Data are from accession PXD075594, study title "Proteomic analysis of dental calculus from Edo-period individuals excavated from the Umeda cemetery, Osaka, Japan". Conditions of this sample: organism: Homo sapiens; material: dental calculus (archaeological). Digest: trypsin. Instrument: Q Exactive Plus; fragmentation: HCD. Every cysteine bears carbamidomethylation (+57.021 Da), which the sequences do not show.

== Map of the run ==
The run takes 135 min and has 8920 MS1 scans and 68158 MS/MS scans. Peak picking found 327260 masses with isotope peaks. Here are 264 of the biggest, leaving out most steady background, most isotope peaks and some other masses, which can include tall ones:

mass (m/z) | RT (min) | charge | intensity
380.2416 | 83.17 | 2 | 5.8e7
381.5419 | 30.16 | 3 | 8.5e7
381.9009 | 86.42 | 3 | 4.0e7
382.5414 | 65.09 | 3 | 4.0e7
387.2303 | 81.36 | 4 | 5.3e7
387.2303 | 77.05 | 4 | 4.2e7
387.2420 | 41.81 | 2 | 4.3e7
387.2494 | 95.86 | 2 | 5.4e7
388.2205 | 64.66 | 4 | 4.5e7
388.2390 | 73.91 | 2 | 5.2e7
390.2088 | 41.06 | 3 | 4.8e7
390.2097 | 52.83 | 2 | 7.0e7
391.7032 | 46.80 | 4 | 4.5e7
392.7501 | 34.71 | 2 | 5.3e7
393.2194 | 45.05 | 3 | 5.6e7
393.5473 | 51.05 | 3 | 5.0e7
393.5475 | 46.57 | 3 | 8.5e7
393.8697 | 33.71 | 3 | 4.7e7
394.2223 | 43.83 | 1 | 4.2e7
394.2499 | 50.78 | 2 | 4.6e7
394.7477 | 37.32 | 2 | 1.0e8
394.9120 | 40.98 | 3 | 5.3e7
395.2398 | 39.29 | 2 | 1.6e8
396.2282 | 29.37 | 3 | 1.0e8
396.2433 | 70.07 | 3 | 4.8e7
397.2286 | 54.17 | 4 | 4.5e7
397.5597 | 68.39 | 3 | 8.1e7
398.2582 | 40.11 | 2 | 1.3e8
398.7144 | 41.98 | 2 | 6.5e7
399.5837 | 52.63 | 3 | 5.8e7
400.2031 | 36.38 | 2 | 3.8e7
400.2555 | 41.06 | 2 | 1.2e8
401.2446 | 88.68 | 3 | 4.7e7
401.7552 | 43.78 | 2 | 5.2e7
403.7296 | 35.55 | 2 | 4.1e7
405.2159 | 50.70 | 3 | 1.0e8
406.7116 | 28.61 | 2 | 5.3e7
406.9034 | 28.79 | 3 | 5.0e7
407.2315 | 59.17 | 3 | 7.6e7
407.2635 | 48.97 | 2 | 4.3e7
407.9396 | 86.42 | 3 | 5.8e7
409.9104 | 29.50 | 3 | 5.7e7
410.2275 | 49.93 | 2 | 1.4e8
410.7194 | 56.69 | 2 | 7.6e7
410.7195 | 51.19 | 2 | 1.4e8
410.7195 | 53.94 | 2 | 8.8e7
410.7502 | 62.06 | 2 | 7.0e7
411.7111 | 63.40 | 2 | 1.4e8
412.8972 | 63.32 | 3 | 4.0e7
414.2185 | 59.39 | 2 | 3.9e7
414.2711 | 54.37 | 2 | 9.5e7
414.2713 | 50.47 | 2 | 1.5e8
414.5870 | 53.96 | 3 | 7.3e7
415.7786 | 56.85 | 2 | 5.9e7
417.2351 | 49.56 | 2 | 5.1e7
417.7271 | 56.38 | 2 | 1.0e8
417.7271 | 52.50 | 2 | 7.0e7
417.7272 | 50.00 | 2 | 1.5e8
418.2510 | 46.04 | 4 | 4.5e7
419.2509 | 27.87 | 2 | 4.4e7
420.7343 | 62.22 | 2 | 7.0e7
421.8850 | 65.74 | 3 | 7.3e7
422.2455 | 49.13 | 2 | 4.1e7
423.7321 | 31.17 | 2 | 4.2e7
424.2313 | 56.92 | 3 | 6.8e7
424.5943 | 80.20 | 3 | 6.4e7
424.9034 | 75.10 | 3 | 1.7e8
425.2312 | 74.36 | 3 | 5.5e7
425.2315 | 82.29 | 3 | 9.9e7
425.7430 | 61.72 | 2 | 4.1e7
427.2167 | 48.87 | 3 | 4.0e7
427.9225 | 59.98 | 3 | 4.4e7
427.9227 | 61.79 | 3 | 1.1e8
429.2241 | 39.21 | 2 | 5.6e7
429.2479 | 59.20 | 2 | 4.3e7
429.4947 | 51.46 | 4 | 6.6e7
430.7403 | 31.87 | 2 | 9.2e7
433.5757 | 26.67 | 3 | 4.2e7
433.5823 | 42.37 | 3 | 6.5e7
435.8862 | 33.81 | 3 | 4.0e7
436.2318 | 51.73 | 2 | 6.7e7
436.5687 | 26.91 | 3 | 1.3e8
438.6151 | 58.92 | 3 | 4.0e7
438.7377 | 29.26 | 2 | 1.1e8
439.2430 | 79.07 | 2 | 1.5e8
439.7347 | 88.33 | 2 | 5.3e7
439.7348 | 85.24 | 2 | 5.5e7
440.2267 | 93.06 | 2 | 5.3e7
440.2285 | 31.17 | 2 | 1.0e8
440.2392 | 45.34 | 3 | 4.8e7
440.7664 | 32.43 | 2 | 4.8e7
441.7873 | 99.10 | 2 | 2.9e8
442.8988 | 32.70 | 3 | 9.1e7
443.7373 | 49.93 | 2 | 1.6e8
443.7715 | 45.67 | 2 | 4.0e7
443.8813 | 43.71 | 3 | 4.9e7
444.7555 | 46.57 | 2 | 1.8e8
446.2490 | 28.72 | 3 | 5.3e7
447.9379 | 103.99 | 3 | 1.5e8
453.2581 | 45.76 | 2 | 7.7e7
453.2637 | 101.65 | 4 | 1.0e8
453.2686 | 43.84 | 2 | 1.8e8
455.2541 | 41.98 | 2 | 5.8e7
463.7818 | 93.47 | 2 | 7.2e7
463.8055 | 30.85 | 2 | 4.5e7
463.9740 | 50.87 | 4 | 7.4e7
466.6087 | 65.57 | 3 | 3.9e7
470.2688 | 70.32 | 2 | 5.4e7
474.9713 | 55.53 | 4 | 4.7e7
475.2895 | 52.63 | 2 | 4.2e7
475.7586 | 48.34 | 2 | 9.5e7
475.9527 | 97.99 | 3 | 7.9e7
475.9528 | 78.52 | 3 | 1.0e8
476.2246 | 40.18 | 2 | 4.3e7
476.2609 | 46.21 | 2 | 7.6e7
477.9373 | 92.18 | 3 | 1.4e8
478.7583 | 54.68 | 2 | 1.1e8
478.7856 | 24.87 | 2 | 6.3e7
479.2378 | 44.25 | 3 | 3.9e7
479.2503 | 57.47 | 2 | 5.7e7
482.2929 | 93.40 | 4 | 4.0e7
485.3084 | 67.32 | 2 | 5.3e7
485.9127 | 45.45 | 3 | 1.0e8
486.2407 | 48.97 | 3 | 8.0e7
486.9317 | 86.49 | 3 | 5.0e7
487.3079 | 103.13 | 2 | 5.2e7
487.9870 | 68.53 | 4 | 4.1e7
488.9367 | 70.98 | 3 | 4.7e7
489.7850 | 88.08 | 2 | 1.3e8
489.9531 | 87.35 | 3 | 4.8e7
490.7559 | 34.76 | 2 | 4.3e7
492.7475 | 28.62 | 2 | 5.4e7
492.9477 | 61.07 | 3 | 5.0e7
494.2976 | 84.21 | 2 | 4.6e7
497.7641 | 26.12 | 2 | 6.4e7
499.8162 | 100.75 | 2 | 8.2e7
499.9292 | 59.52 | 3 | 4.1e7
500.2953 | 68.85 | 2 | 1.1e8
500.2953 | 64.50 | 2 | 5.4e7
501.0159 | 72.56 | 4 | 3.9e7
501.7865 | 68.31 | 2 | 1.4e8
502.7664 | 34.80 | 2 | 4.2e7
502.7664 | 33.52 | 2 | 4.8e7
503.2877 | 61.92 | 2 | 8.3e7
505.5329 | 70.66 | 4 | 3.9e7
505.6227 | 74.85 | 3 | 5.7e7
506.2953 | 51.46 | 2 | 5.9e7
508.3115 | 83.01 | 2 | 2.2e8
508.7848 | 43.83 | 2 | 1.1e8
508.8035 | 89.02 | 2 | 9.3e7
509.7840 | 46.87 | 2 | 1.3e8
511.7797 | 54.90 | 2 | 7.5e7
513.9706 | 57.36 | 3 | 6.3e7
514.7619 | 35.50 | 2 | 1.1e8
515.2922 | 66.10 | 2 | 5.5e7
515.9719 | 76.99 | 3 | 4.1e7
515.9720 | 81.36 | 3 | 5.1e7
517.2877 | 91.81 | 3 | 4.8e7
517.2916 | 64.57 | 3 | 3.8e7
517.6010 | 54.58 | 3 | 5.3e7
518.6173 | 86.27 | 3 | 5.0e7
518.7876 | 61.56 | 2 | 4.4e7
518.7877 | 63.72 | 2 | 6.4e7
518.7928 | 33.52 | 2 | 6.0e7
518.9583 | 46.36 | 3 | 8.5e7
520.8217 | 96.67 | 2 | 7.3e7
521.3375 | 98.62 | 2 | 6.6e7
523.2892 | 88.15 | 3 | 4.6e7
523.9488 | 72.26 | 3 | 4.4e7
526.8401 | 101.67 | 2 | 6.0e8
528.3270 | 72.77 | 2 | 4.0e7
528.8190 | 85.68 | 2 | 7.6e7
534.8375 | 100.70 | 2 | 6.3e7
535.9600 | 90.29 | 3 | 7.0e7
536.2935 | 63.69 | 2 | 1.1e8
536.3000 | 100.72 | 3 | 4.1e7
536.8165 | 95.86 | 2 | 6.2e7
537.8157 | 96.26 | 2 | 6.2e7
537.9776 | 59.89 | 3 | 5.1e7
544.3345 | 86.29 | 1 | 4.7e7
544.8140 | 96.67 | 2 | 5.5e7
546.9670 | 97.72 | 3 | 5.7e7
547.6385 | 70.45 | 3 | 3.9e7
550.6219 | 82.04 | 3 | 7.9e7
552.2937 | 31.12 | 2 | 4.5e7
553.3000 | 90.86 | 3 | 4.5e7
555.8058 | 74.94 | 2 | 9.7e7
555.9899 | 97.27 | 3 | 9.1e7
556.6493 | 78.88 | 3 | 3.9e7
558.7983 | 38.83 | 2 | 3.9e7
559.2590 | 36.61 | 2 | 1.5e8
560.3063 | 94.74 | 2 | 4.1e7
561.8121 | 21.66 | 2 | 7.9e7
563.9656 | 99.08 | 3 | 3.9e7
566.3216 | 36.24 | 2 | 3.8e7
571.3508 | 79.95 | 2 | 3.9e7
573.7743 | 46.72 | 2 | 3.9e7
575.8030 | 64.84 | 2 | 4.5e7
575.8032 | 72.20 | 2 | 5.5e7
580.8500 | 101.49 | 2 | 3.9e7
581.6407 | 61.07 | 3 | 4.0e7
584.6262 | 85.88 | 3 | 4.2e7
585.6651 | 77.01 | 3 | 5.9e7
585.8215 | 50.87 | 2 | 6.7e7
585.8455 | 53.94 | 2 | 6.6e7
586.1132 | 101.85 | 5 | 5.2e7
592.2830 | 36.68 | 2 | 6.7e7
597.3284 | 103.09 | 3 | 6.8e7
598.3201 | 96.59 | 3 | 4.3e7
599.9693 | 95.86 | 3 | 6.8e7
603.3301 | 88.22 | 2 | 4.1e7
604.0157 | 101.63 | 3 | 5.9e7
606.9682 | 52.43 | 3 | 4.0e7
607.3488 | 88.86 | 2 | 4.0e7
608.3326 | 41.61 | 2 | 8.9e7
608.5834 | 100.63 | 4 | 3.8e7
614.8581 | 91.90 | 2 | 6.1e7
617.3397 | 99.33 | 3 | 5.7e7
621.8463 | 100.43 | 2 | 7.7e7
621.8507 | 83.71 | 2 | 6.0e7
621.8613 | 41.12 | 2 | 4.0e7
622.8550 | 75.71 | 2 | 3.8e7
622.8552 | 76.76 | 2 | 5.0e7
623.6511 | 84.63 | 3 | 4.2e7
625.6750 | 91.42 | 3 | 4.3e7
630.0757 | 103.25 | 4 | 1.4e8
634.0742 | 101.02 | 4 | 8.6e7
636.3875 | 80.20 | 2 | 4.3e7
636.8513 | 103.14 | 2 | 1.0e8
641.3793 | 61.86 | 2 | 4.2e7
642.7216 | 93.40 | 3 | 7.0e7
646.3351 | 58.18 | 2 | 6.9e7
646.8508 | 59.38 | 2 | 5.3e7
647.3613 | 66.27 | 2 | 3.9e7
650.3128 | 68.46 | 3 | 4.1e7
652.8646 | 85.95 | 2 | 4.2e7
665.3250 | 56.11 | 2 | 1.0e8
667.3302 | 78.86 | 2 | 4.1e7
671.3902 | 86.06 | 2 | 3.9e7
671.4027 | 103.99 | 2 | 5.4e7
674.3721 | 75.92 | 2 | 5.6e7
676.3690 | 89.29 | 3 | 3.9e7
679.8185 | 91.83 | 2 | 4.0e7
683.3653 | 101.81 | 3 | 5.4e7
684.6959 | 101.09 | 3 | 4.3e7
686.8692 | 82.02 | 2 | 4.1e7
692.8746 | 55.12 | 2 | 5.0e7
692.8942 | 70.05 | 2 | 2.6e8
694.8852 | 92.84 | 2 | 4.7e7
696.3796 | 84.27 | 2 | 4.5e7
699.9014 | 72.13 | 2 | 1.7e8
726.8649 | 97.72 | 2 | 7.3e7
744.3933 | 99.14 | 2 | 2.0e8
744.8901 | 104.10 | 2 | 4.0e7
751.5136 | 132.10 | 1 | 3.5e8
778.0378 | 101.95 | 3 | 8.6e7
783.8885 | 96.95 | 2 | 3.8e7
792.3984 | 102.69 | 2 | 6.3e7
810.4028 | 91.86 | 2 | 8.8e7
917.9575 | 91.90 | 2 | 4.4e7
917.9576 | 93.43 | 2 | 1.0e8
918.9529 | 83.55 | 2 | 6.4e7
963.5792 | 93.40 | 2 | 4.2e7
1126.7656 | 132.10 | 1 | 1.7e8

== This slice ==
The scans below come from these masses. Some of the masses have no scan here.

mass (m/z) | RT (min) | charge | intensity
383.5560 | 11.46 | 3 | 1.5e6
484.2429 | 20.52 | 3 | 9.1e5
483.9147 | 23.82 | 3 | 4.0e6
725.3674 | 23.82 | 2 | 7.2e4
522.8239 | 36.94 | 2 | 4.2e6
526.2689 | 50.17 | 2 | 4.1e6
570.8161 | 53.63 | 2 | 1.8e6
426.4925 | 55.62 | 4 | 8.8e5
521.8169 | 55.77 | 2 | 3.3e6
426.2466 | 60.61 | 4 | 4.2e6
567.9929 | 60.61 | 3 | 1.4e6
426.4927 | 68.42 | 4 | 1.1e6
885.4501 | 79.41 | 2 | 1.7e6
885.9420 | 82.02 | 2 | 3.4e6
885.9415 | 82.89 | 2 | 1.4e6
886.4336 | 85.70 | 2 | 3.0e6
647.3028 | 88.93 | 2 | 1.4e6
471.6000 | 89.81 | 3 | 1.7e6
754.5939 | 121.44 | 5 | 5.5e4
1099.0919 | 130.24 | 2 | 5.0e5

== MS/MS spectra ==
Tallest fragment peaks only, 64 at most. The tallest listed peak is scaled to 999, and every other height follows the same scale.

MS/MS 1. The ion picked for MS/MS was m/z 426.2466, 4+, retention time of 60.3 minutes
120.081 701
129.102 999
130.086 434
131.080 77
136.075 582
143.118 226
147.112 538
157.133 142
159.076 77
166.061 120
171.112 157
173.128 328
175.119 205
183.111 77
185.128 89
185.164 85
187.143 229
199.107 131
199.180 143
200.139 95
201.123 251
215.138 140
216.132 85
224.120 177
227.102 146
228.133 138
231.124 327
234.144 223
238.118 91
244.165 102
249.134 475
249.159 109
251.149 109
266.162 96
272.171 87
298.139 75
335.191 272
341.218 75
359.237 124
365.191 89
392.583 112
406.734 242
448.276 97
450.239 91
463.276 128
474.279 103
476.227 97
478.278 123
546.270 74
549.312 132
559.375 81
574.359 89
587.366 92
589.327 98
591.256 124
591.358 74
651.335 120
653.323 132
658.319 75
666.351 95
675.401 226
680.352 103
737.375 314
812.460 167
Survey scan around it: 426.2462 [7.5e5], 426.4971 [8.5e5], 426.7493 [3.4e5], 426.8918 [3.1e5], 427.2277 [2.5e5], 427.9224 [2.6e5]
Interpretation: KHPEATIIHNLITSK, 99%
Peak identities:
129.102	y(1)-18
147.112	y(1)
249.134	b(2)-17
130.086	y(1)-17
335.191	y(3)
406.734	y(7)^2
675.401	y(6)
234.144	y(2)
812.460	y(7)
463.276	y(8)^2
478.278	IIHN internal
448.276	y(4)
266.162	b(2)
238.118	b(4)-17^2
365.191	IHN internal
216.132	y(2)-18
341.218	NLI internal
298.139	PEA internal
546.270	b(5)-17

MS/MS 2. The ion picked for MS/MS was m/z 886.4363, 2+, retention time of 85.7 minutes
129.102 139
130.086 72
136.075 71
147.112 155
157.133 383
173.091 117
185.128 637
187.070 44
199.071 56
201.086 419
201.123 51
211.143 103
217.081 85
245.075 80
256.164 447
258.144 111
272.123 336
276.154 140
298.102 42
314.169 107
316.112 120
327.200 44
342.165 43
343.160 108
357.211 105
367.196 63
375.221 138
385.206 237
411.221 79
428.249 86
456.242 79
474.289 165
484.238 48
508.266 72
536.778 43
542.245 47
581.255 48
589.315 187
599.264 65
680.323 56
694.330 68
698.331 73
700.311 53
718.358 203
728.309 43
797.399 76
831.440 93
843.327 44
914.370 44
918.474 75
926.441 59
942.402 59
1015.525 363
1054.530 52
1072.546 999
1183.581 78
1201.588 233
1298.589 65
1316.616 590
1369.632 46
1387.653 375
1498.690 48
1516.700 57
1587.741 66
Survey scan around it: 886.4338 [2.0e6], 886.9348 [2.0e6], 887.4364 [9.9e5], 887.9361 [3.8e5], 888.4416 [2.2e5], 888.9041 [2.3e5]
Interpretation: ALAEAN(+0.98)EGPSLQ(+0.98)DVVEK, 99%
Peak identities:
1072.546	y(10)
185.128	b(2)
1316.616	y(12)
256.164	b(3)
201.086	AE internal
157.133	a(2)
1387.653	y(13)
1015.525	y(9)
272.123	AEA internal
385.206	b(4)
1201.588	y(11)
718.358	y(6)
589.315	y(5)
474.289	y(4)
147.112	y(1)
276.154	y(2)
129.102	y(1)-18
375.221	y(3)
316.112	EAN(+0.98) internal
173.091	AE-28 internal
258.144	y(2)-18
314.169	LAE internal
357.211	y(3)-18
831.440	y(7)
428.249	a(5)
217.081	N(+0.98)E-28 internal
245.075	N(+0.98)E internal
456.242	b(5)
1183.581	y(11)-18
918.474	y(8)
130.086	y(1)-17
508.266	y(9)^2
694.330	y(13)^2
1587.741	y(15)
367.196	b(4)-18
1516.700	y(14)
700.311	b(7)
1054.530	y(10)-18
201.123	SL internal
1498.690	y(14)-18
542.245	PSLQ(+0.98)D internal
1369.632	y(13)-18
187.070	AN(+0.98) internal
536.778	y(10)^2
298.102	EAN(+0.98)-18 internal

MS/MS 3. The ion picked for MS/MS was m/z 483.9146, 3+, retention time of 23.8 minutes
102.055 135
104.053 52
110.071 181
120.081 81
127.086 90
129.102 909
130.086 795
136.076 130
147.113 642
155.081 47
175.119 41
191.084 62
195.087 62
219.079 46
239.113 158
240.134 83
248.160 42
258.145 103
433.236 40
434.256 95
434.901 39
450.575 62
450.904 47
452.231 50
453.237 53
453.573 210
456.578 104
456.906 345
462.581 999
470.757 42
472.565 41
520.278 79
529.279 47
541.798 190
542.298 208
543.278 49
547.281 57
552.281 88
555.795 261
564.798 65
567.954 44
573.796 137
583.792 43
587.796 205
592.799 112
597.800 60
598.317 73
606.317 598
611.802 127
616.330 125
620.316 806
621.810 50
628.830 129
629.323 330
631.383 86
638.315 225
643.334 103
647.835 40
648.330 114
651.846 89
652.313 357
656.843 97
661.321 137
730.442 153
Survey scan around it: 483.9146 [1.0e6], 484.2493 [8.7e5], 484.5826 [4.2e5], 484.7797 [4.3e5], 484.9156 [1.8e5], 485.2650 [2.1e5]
Interpretation: M(+15.99)AMQRLREAAEK, 99%
Peak identities:
462.581	prec-64^3
129.102	y(1)-18
130.086	y(1)-17
147.113	y(1)
652.313	b(11)^2
542.298	y(9)-17^2
587.796	b(10)^2
541.798	y(9)-18^2
102.055	immonium E
616.330	y(10)^2
643.334	y(11)-17^2
258.145	y(2)-18
651.846	y(11)^2
552.281	b(9)^2
191.084	a(2)
547.281	y(5)
104.053	immonium M
452.231	b(7)^2
543.278	b(9)-18^2
155.081	b(2)-64
219.079	b(2)
434.901	y(11)^3

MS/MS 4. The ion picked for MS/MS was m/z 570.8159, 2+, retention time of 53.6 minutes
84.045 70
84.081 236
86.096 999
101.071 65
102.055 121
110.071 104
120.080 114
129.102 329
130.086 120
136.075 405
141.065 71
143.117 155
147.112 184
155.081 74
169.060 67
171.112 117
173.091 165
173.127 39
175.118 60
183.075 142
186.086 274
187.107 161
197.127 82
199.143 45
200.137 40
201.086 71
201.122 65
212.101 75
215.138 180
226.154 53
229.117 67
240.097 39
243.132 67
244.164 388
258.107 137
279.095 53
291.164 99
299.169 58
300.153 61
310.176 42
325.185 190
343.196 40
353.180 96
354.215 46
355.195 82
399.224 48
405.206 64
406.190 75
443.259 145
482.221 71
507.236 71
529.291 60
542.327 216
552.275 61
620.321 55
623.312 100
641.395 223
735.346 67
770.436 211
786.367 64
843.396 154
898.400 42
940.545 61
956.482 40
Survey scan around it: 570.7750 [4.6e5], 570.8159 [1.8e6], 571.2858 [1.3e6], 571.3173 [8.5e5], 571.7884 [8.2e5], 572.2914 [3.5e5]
Interpretation: EAGIEVVAQPK, 99%
Peak identities:
86.096	immonium L/I
244.164	y(2)
129.102	y(1)-18
84.081	immonium K-17
641.395	y(6)
542.327	y(5)
770.436	y(7)
147.112	y(1)
215.138	IE-28 internal
173.091	a(2)
143.117	GI-28 internal
443.259	y(4)
183.075	b(2)-18
258.107	b(3)
102.055	a(1)
130.086	y(1)-17
171.112	GI internal
353.180	b(4)-18
355.195	y(3)-17
201.086	b(2)
482.221	b(5)-18
84.045	immonium E-18
243.132	IE internal
229.117	EV internal
201.122	EV-28 internal
101.071	immonium Q
940.545	y(9)
300.153	GIE internal
299.169	VAQ internal
226.154	y(2)-18
399.224	GIEV internal
199.143	VV internal
240.097	b(3)-18

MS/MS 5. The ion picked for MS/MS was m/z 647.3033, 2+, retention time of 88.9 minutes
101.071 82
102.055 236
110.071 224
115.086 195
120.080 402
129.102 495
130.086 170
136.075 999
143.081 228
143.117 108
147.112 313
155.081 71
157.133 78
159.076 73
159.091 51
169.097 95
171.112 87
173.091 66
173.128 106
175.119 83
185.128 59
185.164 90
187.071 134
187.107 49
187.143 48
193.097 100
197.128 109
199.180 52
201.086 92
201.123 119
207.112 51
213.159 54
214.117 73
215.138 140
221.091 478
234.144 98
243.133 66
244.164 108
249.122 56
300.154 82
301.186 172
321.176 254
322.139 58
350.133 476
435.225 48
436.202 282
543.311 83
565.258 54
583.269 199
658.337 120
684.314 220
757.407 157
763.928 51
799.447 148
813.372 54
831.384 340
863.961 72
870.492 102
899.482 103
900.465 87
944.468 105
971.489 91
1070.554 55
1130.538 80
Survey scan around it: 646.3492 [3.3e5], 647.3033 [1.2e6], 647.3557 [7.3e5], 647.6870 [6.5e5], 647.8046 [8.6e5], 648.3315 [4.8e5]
Interpretation: YGEIFTFN(+0.98)SSK, 99%
Peak identities:
136.075	immonium Y
129.102	y(1)-18
221.091	b(2)
350.133	b(3)
120.080	immonium F
831.384	y(7)
147.112	y(1)
436.202	y(4)
321.176	y(3)
102.055	immonium E
684.314	y(6)
583.269	y(5)
130.086	y(1)-17
215.138	EI-28 internal
187.071	GE internal
944.468	y(8)
193.097	a(2)
234.144	y(2)
300.154	GEI internal
1130.538	y(10)
159.076	GE-28 internal
243.133	EI internal
322.139	a(3)
249.122	FT internal
565.258	y(5)-18
813.372	y(7)-18

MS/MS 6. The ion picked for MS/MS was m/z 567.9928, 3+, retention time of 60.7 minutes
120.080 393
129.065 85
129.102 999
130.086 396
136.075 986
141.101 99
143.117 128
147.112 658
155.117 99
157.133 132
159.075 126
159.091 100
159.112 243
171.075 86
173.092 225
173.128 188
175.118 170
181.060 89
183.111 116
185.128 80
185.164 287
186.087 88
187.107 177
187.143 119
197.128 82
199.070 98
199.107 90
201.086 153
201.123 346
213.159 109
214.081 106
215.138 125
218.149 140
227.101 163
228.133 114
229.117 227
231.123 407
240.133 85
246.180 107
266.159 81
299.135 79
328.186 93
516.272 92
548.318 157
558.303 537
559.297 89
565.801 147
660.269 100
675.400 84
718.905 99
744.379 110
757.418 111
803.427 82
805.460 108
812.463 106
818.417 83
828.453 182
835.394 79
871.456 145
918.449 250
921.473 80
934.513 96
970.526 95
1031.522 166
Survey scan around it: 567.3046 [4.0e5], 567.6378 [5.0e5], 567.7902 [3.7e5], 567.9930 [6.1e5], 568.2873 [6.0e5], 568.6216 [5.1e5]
Same neutral mass as scan 1, in a different charge state and at about the same time. The peaks in common include that scan's b(2), y(1), y(6) and y(7).
Interpretation: KHPEATIIHNLITSK, 90%
Peak identities:
129.102	y(1)-18
147.112	y(1)
130.086	y(1)-17
812.463	y(7)
718.905	y(13)^2
675.400	y(6)
266.159	b(2)

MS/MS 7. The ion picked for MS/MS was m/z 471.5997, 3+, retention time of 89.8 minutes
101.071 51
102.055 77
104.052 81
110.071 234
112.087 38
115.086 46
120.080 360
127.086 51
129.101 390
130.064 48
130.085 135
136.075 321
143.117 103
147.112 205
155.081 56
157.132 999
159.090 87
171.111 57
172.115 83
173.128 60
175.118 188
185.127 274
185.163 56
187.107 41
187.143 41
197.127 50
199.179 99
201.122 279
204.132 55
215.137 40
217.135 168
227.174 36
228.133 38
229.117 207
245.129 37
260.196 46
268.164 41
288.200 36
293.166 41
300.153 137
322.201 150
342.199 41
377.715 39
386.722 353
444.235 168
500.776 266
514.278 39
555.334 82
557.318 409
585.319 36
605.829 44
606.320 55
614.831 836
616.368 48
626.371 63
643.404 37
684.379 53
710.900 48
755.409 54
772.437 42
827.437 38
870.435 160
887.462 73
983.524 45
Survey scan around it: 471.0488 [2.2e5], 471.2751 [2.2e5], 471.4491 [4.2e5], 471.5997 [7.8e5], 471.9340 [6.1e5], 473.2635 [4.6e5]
Interpretation: AIDLIDEAGARLR, 99%
Peak identities:
157.132	a(2)
614.831	y(11)^2
557.318	y(10)^2
386.722	y(7)^2
201.122	ID-28 internal
185.127	b(2)
500.776	y(9)^2
229.117	ID internal
175.118	y(1)
444.235	y(8)^2
870.435	y(8)-17
322.201	y(6)^2
300.153	b(3)
199.179	LI-28 internal
555.334	y(5)-17
102.055	immonium E
887.462	y(8)
626.371	y(6)-17
606.320	y(11)-17^2
755.409	y(7)-17
983.524	y(9)-17
605.829	y(11)-18^2
772.437	y(7)
342.199	IDL internal
377.715	y(7)-18^2
112.087	immonium R-17
227.174	LI internal
288.200	y(2)

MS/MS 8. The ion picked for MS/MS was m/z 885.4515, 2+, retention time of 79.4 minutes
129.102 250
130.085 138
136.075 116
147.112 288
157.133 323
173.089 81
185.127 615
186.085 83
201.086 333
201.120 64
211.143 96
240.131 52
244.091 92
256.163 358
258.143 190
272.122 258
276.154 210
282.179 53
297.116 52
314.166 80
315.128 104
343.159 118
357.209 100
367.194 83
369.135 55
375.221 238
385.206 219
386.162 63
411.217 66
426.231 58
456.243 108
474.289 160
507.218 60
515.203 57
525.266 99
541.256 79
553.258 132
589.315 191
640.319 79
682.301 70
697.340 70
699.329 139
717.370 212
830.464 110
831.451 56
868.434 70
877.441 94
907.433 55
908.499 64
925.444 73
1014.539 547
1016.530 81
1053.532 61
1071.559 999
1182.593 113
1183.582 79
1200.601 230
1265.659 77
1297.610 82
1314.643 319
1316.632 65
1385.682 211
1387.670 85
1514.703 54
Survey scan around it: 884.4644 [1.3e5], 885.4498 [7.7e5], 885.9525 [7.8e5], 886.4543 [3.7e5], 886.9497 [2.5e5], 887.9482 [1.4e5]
Against scan 2, the neutral mass is about 1.97 Da lighter. Recurring here: scan 2's b(3), b(4), b(5), y(1), y(2), y(3), y(4) and y(5). Moved by the same mass: scan 2's y(12) to 1314.643, y(13) to 1385.682.
Interpretation: ALAEANEGPSLQDVVEK, 99%
Peak identities:
1071.559	y(10)
185.127	b(2)
1014.539	y(9)
256.163	b(3)
201.086	AE internal
157.133	a(2)
1314.643	y(12)
147.112	y(1)
272.122	AEA internal
129.102	y(1)-18
375.221	y(3)
1200.601	y(11)
385.206	b(4)
717.370	y(6)
1385.682	y(13)
276.154	y(2)
589.315	y(5)
258.143	y(2)-18
474.289	y(4)
699.329	b(7)
130.085	y(1)-17
553.258	b(6)-17
343.159	QDV internal
1182.593	y(11)-18
830.464	y(7)
456.243	b(5)
315.128	EAN internal
357.209	y(3)-18
244.091	NE internal
367.194	b(4)-18
186.085	AN internal
1297.610	y(12)-17
173.089	AE-28 internal
541.256	PSLQD internal
1183.582	y(11)-17
682.301	b(7)-17
201.120	SL internal
386.162	AEAN internal
426.231	PSLQ internal
297.116	EAN-18 internal

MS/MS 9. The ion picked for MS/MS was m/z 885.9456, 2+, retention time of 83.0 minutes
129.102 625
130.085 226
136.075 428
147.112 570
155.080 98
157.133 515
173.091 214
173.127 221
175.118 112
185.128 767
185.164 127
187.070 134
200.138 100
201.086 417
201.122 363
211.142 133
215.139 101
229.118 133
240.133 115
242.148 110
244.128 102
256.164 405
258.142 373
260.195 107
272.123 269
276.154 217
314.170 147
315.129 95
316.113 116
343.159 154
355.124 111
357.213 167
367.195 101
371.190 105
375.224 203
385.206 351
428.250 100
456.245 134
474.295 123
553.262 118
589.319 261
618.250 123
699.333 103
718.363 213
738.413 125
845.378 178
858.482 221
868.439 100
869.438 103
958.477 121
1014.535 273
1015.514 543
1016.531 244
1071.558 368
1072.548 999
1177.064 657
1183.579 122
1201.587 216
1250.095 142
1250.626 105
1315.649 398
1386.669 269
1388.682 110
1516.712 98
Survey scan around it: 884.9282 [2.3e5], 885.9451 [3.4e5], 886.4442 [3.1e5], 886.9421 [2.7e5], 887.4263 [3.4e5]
Compared with scan 2, this peptide measures about 0.98 Da lighter. The peaks in common include scan 2's y(2), y(3), y(4), y(5), y(6), y(9), y(10) and y(11). Moved by the same mass: that scan's b(7) to 699.333, y(12) to 1315.649, y(13) to 1386.669.
Interpretation: ALAEANEGPSLQ(+0.98)DVVEK, 99%
Peak identities:
1072.548	y(10)
185.128	b(2)
129.102	y(1)-18
147.112	y(1)
1015.514	y(9)
157.133	a(2)
201.086	AE internal
256.164	b(3)
1315.649	y(12)
258.142	y(2)-18
201.122	SL internal
385.206	b(4)
272.123	AEA internal
1386.669	y(13)
589.319	y(5)
130.085	y(1)-17
173.127	SL-28 internal
276.154	y(2)
1201.587	y(11)
173.091	AE-28 internal
718.363	y(6)
375.224	y(3)
357.213	y(3)-18
314.170	LAE internal
456.245	b(5)
187.070	EG internal
229.118	VE internal
474.295	y(4)
1183.579	y(11)-18
553.262	b(6)-17
699.333	b(7)
367.195	b(4)-18
428.250	a(5)
155.080	GP internal
315.129	EAN internal

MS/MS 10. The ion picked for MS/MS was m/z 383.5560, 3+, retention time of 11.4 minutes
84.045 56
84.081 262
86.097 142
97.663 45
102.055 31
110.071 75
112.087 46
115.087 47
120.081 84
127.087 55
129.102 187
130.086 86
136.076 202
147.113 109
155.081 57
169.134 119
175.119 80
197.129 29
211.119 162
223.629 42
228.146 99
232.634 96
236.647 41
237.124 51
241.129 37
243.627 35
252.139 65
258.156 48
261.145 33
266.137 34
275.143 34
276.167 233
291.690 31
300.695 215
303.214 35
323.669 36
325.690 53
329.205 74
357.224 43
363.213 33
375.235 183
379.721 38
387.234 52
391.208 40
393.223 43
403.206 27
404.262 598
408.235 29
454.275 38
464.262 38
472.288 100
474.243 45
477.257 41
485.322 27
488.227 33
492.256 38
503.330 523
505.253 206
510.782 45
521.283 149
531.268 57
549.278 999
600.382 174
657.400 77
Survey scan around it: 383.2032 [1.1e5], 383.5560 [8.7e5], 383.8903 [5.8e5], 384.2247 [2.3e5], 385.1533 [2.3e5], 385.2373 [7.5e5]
Interpretation: ARYTGPVTRK, 99%
Peak identities:
549.278	b(5)
404.262	y(3)
503.330	y(4)
84.081	immonium K-17
300.695	y(5)^2
136.076	immonium Y
129.102	y(1)-18
600.382	y(5)
211.119	b(2)-17
521.283	a(5)
169.134	PV-28 internal
147.113	y(1)
228.146	b(2)
130.086	y(1)-17
657.400	y(6)
329.205	y(6)^2
531.268	b(5)-18
155.081	GP internal
127.087	GP-28 internal
387.234	y(3)-17
258.156	TR internal
112.087	immonium R-17
474.243	b(4)-18
357.224	VTR internal
391.208	b(3)
464.262	a(4)
492.256	b(4)
454.275	PVTR internal
323.669	b(6)^2
303.214	y(2)
275.143	b(5)^2
266.137	b(5)-18^2
363.213	a(3)
291.690	y(5)-18^2
197.129	PV internal
485.322	y(4)-18

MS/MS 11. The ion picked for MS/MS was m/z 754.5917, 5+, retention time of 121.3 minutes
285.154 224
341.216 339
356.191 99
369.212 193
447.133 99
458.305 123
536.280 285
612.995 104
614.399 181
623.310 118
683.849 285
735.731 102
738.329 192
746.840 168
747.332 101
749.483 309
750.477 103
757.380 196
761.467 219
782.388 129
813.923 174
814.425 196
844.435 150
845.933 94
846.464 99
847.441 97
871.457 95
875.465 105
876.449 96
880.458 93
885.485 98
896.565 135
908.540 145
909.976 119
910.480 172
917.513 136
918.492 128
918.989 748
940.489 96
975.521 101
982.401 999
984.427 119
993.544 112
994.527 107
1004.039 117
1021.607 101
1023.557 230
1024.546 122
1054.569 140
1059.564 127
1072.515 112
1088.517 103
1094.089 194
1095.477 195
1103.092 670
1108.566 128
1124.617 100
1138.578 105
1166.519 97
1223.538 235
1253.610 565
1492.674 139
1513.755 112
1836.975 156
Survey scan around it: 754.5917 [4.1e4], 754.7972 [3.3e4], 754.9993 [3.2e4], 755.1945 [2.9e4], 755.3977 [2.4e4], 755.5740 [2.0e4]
Interpretation: HLDGISDEDIAGLN(+0.98)IPTGIPLLYELDEN(+0.98)HRPLVK, 70%; or HLDGISDEDIAGLNIPTGIPLLYELDEN(+0.98)HRPLVK selected as M+1, 20%
The extra dalton could be deamidation or an isotope peak.
Peak identities, taking the likeliest candidate:
982.401	b(9)
918.989	y(15)^2
1103.092	y(19)^2
749.483	y(6)
536.280	b(5)
1223.538	b(12)
757.380	y(12)^2
814.425	y(13)^2 isotope
1095.477	b(10)
1094.089	y(19)-18^2
369.212	IPTG internal
738.329	b(7)
813.923	y(13)^2
910.480	y(15)-17^2
1836.975	y(15)
1054.569	y(18)^2
1108.566	y(9)
909.976	y(15)-18^2
623.310	b(6)
1004.039	y(17)^2
1513.755	y(12)
993.544	y(8)
612.995	y(15)^3
735.731	y(19)^3
975.521	y(16)^2
447.133	SDED internal
1166.519	b(11)

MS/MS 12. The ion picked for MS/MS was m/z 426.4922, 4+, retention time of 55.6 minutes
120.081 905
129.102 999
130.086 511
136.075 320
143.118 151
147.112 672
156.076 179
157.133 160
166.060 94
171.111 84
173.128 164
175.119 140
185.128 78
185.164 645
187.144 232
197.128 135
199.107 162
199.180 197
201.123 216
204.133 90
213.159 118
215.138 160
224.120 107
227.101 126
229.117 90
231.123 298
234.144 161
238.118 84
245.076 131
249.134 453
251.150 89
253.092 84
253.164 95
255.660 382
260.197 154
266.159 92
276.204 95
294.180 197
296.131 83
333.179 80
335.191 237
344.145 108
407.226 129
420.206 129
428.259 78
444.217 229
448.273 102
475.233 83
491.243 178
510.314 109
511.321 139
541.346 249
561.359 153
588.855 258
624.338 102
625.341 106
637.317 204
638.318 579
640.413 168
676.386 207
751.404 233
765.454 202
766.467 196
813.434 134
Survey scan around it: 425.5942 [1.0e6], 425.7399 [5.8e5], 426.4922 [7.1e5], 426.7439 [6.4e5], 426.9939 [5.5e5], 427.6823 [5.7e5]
Against scan 1, the neutral mass is about 0.98 Da heavier. The peaks in common include scan 1's b(2), y(1), y(2), y(3) and y(4). Moved by the same mass, divided by the ion's charge: that scan's y(6) to 676.386, y(7) to 813.434, y(7)^2 to 407.226.
Interpretation: KHPEATIIHN(+0.98)LITSK, 99%
Peak identities:
129.102	y(1)-18
147.112	y(1)
130.086	y(1)-17
249.134	b(2)-17
335.191	y(3)
676.386	y(6)
234.144	y(2)
561.359	y(5)
813.434	y(7)
407.226	y(7)^2
448.273	y(4)
266.159	b(2)
238.118	b(4)-17^2
475.233	b(4)-17

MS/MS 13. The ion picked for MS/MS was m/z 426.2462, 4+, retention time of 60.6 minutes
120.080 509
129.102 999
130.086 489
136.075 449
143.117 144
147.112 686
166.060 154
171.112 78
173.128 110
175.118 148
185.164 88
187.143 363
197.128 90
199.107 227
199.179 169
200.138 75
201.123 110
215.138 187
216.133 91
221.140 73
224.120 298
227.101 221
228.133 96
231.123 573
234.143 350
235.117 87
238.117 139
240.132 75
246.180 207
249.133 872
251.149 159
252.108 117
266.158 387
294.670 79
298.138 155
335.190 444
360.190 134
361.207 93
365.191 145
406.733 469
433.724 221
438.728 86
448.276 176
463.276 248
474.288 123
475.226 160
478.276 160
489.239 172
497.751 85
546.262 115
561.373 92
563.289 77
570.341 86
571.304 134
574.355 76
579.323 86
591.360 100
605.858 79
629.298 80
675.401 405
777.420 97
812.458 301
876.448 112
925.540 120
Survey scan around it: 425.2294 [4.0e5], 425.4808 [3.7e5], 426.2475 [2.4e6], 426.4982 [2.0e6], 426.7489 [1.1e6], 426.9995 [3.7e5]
The same neutral mass as scan 6, at another charge and at about the same time. Shared peaks include that scan's b(2), y(1), y(6) and y(7).
Interpretation: KHPEATIIHNLITSK, 99%
Peak identities:
129.102	y(1)-18
249.133	b(2)-17
147.112	y(1)
130.086	y(1)-17
406.733	y(7)^2
335.190	y(3)
675.401	y(6)
266.158	b(2)
187.143	TI-28 internal
234.143	y(2)
812.458	y(7)
463.276	y(8)^2
199.107	PE-28 internal
227.101	PE internal
215.138	TI internal
448.276	y(4)
478.276	IIHN internal
475.226	b(4)-17
251.149	IH internal
298.138	PEA internal
365.191	IHN internal
238.117	b(4)-17^2
571.304	b(10)^2
925.540	y(8)
252.108	HN internal
546.262	b(5)-17
777.420	b(7)
228.133	NL internal
216.133	y(2)-18
197.128	TI-18 internal
235.117	HP internal
570.341	y(10)^2
605.858	y(11)^2
563.289	b(5)
200.138	NL-28 internal

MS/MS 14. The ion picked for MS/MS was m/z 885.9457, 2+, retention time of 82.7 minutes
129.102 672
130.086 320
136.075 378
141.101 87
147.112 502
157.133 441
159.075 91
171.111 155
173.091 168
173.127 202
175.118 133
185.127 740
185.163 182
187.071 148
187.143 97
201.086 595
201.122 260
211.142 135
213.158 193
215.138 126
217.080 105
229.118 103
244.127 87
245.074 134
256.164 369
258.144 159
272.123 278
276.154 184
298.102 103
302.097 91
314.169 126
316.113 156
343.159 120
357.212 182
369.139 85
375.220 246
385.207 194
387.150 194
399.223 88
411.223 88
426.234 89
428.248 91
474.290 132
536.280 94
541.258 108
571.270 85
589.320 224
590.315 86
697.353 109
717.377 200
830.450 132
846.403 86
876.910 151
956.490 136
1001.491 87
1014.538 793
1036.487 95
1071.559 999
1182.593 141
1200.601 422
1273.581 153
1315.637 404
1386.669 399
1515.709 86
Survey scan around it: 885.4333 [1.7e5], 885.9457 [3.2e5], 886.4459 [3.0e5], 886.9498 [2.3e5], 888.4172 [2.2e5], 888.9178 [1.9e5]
Same precursor as scan 9 and at about the same time. A modification may sit on another residue here, which would move the fragments between the two sites. Recurring here: scan 9's b(4), y(1), y(2), y(3), y(4), y(5), y(12) and y(13).
Interpretation: ALAEAN(+0.98)EGPSLQDVVEK, 99%
Peak identities:
1071.559	y(10)
1014.538	y(9)
185.127	b(2)
129.102	y(1)-18
201.086	AE internal
147.112	y(1)
157.133	a(2)
1200.601	y(11)
1315.637	y(12)
1386.669	y(13)
256.164	b(3)
130.086	y(1)-17
272.123	AEA internal
201.122	SL internal
375.220	y(3)
589.320	y(5)
173.127	SL-28 internal
717.377	y(6)
387.150	AEAN(+0.98) internal
385.207	b(4)
276.154	y(2)
357.212	y(3)-18
173.091	AE-28 internal
258.144	y(2)-18
316.113	EAN(+0.98) internal
187.071	AN(+0.98) internal
1182.593	y(11)-18
245.074	N(+0.98)E internal
830.450	y(7)
474.290	y(4)
314.169	LAE internal
343.159	QDV internal
541.258	PSLQD internal
217.080	N(+0.98)E-28 internal
229.118	VE internal
298.102	EAN(+0.98)-18 internal
1036.487	b(11)-18
536.280	y(10)^2
159.075	AN(+0.98)-28 internal
302.097	N(+0.98)EG internal
426.234	PSLQ internal
1515.709	y(14)
571.270	b(6)

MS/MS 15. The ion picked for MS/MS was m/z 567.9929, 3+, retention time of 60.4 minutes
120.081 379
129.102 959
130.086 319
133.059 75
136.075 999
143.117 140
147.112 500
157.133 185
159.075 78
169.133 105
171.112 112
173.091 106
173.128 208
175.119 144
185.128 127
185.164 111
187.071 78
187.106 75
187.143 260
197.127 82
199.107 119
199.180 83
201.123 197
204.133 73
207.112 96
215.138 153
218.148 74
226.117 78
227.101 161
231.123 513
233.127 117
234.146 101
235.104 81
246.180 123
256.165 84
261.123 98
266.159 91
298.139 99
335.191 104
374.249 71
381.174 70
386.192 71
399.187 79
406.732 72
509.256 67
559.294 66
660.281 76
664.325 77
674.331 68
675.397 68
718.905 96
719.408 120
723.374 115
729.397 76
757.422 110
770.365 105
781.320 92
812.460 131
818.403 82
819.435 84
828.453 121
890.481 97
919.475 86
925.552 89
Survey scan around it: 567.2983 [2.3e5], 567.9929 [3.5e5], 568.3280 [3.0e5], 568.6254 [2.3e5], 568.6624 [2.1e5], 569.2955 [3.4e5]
Same precursor as scan 6 and at about the same time. Recurring here: that scan's b(2), y(1), y(6), y(7) and y(13)^2.
Interpretation: KHPEATIIHNLITSK, 99%
Peak identities:
129.102	y(1)-18
147.112	y(1)
130.086	y(1)-17
812.460	y(7)
719.408	y(13)^2 isotope
335.191	y(3)
234.146	y(2)
718.905	y(13)^2
266.159	b(2)
925.552	y(8)
406.732	y(7)^2
675.397	y(6)

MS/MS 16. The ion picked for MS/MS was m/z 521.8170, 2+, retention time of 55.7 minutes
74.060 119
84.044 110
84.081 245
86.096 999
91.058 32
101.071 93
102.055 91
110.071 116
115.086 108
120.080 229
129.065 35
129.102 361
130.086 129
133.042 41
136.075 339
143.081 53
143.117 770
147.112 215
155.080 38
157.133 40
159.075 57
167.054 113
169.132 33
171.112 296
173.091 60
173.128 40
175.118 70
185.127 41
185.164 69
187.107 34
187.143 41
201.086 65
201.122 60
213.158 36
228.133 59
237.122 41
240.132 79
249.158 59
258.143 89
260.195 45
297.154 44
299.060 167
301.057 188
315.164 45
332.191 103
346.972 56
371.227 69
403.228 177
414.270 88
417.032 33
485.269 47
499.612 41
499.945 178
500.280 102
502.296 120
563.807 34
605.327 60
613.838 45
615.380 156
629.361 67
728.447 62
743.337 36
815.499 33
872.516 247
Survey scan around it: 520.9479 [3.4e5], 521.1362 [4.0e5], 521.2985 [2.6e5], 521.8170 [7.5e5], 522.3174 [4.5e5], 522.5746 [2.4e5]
Interpretation: AVGSILVAGQK, 99%
Peak identities:
86.096	immonium L/I
143.117	a(2)
129.102	y(1)-18
171.112	b(2)
872.516	y(9)
84.081	immonium K-17
147.112	y(1)
403.228	y(4)
615.380	y(6)
130.086	y(1)-17
502.296	y(5)
84.044	immonium Q-17
332.191	y(3)
101.071	immonium Q
258.143	y(2)-17
371.227	GSIL internal
185.164	LV-28 internal
201.122	SI internal
228.133	b(3)
485.269	y(5)-17
315.164	b(4)
297.154	b(4)-18
173.128	SI-28 internal
213.158	LV internal
129.065	AG internal
815.499	y(8)

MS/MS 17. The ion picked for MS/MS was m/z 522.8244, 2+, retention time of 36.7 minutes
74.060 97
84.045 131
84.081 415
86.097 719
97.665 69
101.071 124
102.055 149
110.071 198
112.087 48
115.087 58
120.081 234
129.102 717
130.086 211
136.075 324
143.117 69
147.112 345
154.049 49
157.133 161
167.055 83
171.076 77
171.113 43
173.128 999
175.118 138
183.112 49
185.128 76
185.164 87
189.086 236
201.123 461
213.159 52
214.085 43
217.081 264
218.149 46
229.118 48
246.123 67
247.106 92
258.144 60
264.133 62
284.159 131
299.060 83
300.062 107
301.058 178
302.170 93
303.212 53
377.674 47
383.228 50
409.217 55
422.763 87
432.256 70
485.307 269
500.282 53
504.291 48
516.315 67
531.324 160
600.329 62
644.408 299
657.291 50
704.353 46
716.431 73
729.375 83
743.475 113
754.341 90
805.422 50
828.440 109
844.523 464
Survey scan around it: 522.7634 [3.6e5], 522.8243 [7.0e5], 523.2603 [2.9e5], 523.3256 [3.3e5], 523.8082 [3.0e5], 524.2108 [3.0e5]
Interpretation: TVTVLVERK, 99%
Peak identities:
173.128	a(2)
86.097	immonium L/I
129.102	y(1)-18
844.523	y(7)
201.123	b(2)
84.081	immonium K-17
147.112	y(1)
644.408	y(5)
130.086	y(1)-17
531.324	y(4)
102.055	immonium E
84.045	immonium E-18
284.159	b(3)-18
743.475	y(6)
74.060	a(1)
302.170	b(3)
185.164	VL-28 internal
422.763	y(7)^2
432.256	y(3)
303.212	y(2)
213.159	VL internal
383.228	b(4)-18
183.112	b(2)-18
112.087	immonium R-17
229.118	VE internal

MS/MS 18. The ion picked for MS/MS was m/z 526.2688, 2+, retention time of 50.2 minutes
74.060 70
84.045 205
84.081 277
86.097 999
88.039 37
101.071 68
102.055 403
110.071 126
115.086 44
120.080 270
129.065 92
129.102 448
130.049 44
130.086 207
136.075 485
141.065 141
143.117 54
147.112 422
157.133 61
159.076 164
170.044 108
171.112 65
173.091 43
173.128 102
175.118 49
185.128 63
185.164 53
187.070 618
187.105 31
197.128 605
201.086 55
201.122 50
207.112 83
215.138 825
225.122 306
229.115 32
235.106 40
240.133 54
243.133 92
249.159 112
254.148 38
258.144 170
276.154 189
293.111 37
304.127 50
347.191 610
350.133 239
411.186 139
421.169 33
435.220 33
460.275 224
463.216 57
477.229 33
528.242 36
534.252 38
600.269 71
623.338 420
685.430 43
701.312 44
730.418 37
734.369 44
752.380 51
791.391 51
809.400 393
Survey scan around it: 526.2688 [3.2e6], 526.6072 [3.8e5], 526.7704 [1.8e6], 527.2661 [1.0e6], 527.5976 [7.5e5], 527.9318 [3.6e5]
Interpretation: ELGEYIAEK, 99%
Peak identities:
86.097	immonium L/I
215.138	a(2)
187.070	GE internal
347.191	y(3)
136.075	immonium Y
129.102	y(1)-18
147.112	y(1)
623.338	y(5)
102.055	a(1)
809.400	y(7)
225.122	b(2)-18
84.081	immonium K-17
350.133	GEY internal
460.275	y(4)
130.086	y(1)-17
84.045	immonium E-18
276.154	y(2)
258.144	y(2)-18
159.076	GE-28 internal
411.186	b(4)-18
243.133	b(2)
171.112	LG internal
185.128	IA internal
157.133	IA-28 internal
463.216	LGEY internal
201.086	AE internal
143.117	LG-28 internal
791.391	y(7)-18
752.380	y(6)
734.369	y(6)-18
173.091	AE-28 internal
293.111	EY internal
477.229	EYIA internal

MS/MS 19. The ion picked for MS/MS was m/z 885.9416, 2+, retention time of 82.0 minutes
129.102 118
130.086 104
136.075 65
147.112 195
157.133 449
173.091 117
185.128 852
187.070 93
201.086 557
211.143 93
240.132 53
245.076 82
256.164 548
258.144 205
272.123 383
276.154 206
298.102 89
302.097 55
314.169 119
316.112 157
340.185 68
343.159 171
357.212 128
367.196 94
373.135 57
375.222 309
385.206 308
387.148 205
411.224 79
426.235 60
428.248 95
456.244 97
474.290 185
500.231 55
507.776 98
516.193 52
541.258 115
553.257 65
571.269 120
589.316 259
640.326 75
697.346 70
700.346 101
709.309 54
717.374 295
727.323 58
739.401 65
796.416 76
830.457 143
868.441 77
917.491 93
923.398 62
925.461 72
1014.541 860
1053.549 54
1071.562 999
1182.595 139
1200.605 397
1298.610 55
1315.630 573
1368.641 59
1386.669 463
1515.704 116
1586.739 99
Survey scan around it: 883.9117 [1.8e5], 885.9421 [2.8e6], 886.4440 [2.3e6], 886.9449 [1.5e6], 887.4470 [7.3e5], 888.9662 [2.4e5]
Same precursor as scan 9. A modification may sit on another residue here, which would move the fragments between the two sites. The peaks in common include scan 9's b(5), y(1), y(2), y(3), y(4), y(5), y(12) and y(13).
Interpretation: ALAEAN(+0.98)EGPSLQDVVEK, 99%
Peak identities:
1071.562	y(10)
1014.541	y(9)
185.128	b(2)
1315.630	y(12)
201.086	AE internal
256.164	b(3)
1386.669	y(13)
157.133	a(2)
1200.605	y(11)
272.123	AEA internal
375.222	y(3)
385.206	b(4)
717.374	y(6)
589.316	y(5)
276.154	y(2)
258.144	y(2)-18
387.148	AEAN(+0.98) internal
147.112	y(1)
474.290	y(4)
343.159	QDV internal
316.112	EAN(+0.98) internal
830.457	y(7)
1182.595	y(11)-18
357.212	y(3)-18
571.269	b(6)
314.169	LAE internal
129.102	y(1)-18
173.091	AE-28 internal
1515.704	y(14)
541.258	PSLQD internal
130.086	y(1)-17
700.346	y(6)-17
1586.739	y(15)
507.776	y(9)^2
456.244	b(5)
428.248	a(5)
367.196	b(4)-18
187.070	AN(+0.98) internal
917.491	y(8)
298.102	EAN(+0.98)-18 internal
245.076	N(+0.98)E internal
640.326	PSLQDV internal
553.257	b(6)-18
923.398	b(10)-18
426.235	PSLQ internal
373.135	AN(+0.98)EG internal
302.097	N(+0.98)EG internal
1298.610	y(12)-17
1053.549	y(10)-18

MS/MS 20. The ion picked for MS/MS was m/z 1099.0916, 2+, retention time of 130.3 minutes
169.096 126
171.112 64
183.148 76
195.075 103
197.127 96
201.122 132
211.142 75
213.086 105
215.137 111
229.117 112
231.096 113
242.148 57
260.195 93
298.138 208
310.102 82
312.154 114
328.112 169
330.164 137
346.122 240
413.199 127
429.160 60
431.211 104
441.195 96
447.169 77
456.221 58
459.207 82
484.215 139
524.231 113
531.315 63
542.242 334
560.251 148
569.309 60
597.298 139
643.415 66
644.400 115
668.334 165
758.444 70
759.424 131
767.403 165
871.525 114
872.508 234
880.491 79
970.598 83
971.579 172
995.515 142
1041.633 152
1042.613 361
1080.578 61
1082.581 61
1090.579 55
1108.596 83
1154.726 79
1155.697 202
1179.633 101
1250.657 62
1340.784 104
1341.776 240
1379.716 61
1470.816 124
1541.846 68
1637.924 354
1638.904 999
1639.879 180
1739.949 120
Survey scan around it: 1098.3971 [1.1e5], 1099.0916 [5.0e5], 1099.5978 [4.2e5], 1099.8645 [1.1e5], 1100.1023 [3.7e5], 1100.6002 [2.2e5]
Interpretation: ETDLTPAEWLAVLDLAAQLK, 99%
Peak identities:
1637.924	y(15)
542.242	b(5)-18
346.122	b(3)
298.138	PAE internal
328.112	b(3)-18
1041.633	y(10)
560.251	b(5)
484.215	PAEW internal
597.298	PAEWL internal
330.164	TDL internal
871.525	y(8)
312.154	TDL-18 internal
231.096	b(2)
213.086	b(2)-18
1340.784	y(12)
431.211	a(4)
441.195	b(4)-18
260.195	y(2)
970.598	y(9)
459.207	b(4)
1154.726	y(11)
758.444	y(7)
643.415	y(6)
1090.579	prec-17^2

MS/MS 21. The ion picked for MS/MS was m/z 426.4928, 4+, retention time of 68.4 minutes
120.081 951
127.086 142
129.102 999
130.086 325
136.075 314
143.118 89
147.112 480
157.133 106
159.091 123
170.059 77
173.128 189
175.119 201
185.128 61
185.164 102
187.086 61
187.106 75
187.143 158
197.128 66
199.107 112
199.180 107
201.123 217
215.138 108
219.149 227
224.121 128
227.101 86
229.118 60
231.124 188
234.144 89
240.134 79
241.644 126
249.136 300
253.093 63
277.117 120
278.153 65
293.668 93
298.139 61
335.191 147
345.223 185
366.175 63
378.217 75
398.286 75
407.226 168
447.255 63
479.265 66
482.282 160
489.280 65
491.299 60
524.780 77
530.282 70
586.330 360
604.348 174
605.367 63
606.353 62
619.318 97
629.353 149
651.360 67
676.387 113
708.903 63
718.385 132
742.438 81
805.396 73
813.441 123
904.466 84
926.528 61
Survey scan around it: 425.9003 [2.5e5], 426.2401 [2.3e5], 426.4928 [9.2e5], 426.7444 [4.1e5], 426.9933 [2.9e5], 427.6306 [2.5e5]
The same precursor as scan 12, but 13 min later. Recurring here: scan 12's y(1), y(2), y(3), y(6), y(7) and y(7)^2.
Interpretation: KHPEATIIHN(+0.98)LITSK, 95%
Peak identities:
129.102	y(1)-18
147.112	y(1)
130.086	y(1)-17
249.136	b(2)-17
407.226	y(7)^2
335.191	y(3)
813.441	y(7)
676.387	y(6)
234.144	y(2)
606.353	y(11)^2
926.528	y(8)

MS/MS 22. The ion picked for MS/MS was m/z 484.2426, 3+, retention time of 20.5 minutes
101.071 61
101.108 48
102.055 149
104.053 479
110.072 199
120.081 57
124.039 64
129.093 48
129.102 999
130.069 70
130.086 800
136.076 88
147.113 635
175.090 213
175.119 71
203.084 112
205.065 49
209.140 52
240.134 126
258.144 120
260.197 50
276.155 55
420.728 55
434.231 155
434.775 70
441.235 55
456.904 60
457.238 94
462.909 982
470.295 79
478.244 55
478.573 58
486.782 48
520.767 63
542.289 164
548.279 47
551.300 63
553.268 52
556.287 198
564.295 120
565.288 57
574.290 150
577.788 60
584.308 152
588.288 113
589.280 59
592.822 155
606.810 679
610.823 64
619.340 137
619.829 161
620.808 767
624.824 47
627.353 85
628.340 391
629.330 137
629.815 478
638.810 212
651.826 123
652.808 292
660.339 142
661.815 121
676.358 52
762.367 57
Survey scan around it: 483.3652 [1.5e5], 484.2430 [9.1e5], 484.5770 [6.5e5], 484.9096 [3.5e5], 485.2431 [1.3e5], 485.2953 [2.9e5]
Compared with scan 3, this peptide measures about 0.98 Da heavier. Shared peaks include scan 3's y(1). Moved by the same mass, divided by the ion's charge: that scan's b(10)^2 to 588.288, b(11)^2 to 652.808.
Interpretation: MAM(+15.99)Q(+0.98)RLREAAEK, 98%
Peak identities:
129.102	y(1)-18
462.909	prec-64^3
130.086	y(1)-17
147.113	y(1)
104.053	immonium M
628.340	y(11)-64^2
652.808	b(11)^2
175.090	a(2)
592.822	y(10)-64^2
102.055	immonium E
660.339	y(11)^2
651.826	y(11)-17^2
258.144	y(2)-18
588.288	b(10)^2
203.084	b(2)
130.069	y(2)-17^2
551.300	y(9)^2
478.244	prec-18^3
276.155	y(2)
486.782	y(8)^2
101.108	immonium K
624.824	y(10)^2

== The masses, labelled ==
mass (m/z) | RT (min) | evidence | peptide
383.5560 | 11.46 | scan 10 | ARYTGPVTRK
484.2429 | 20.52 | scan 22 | MAM(+15.99)Q(+0.98)RLREAAEK
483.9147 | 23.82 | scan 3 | M(+15.99)AMQRLREAAEK
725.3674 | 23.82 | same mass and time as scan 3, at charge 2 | M(+15.99)AMQRLREAAEK
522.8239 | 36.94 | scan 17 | TVTVLVERK
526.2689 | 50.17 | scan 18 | ELGEYIAEK
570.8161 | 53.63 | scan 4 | EAGIEVVAQPK
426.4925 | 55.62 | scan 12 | KHPEATIIHN(+0.98)LITSK
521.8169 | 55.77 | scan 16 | AVGSILVAGQK
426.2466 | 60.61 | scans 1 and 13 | KHPEATIIHNLITSK
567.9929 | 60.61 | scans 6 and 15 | KHPEATIIHNLITSK
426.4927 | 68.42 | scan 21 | KHPEATIIHN(+0.98)LITSK
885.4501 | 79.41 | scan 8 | ALAEANEGPSLQDVVEK
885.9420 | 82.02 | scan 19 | ALAEAN(+0.98)EGPSLQDVVEK
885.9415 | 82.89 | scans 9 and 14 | ALAEAN(+0.98)EGPSLQDVVEK
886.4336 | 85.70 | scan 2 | ALAEAN(+0.98)EGPSLQ(+0.98)DVVEK
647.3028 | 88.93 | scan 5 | YGEIFTFN(+0.98)SSK
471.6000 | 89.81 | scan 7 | AIDLIDEAGARLR
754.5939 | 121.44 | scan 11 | HLDGISDEDIAGLN(+0.98)IPTGIPLLYELDEN(+0.98)HRPLVK (uncertain)
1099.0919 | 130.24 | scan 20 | ETDLTPAEWLAVLDLAAQLK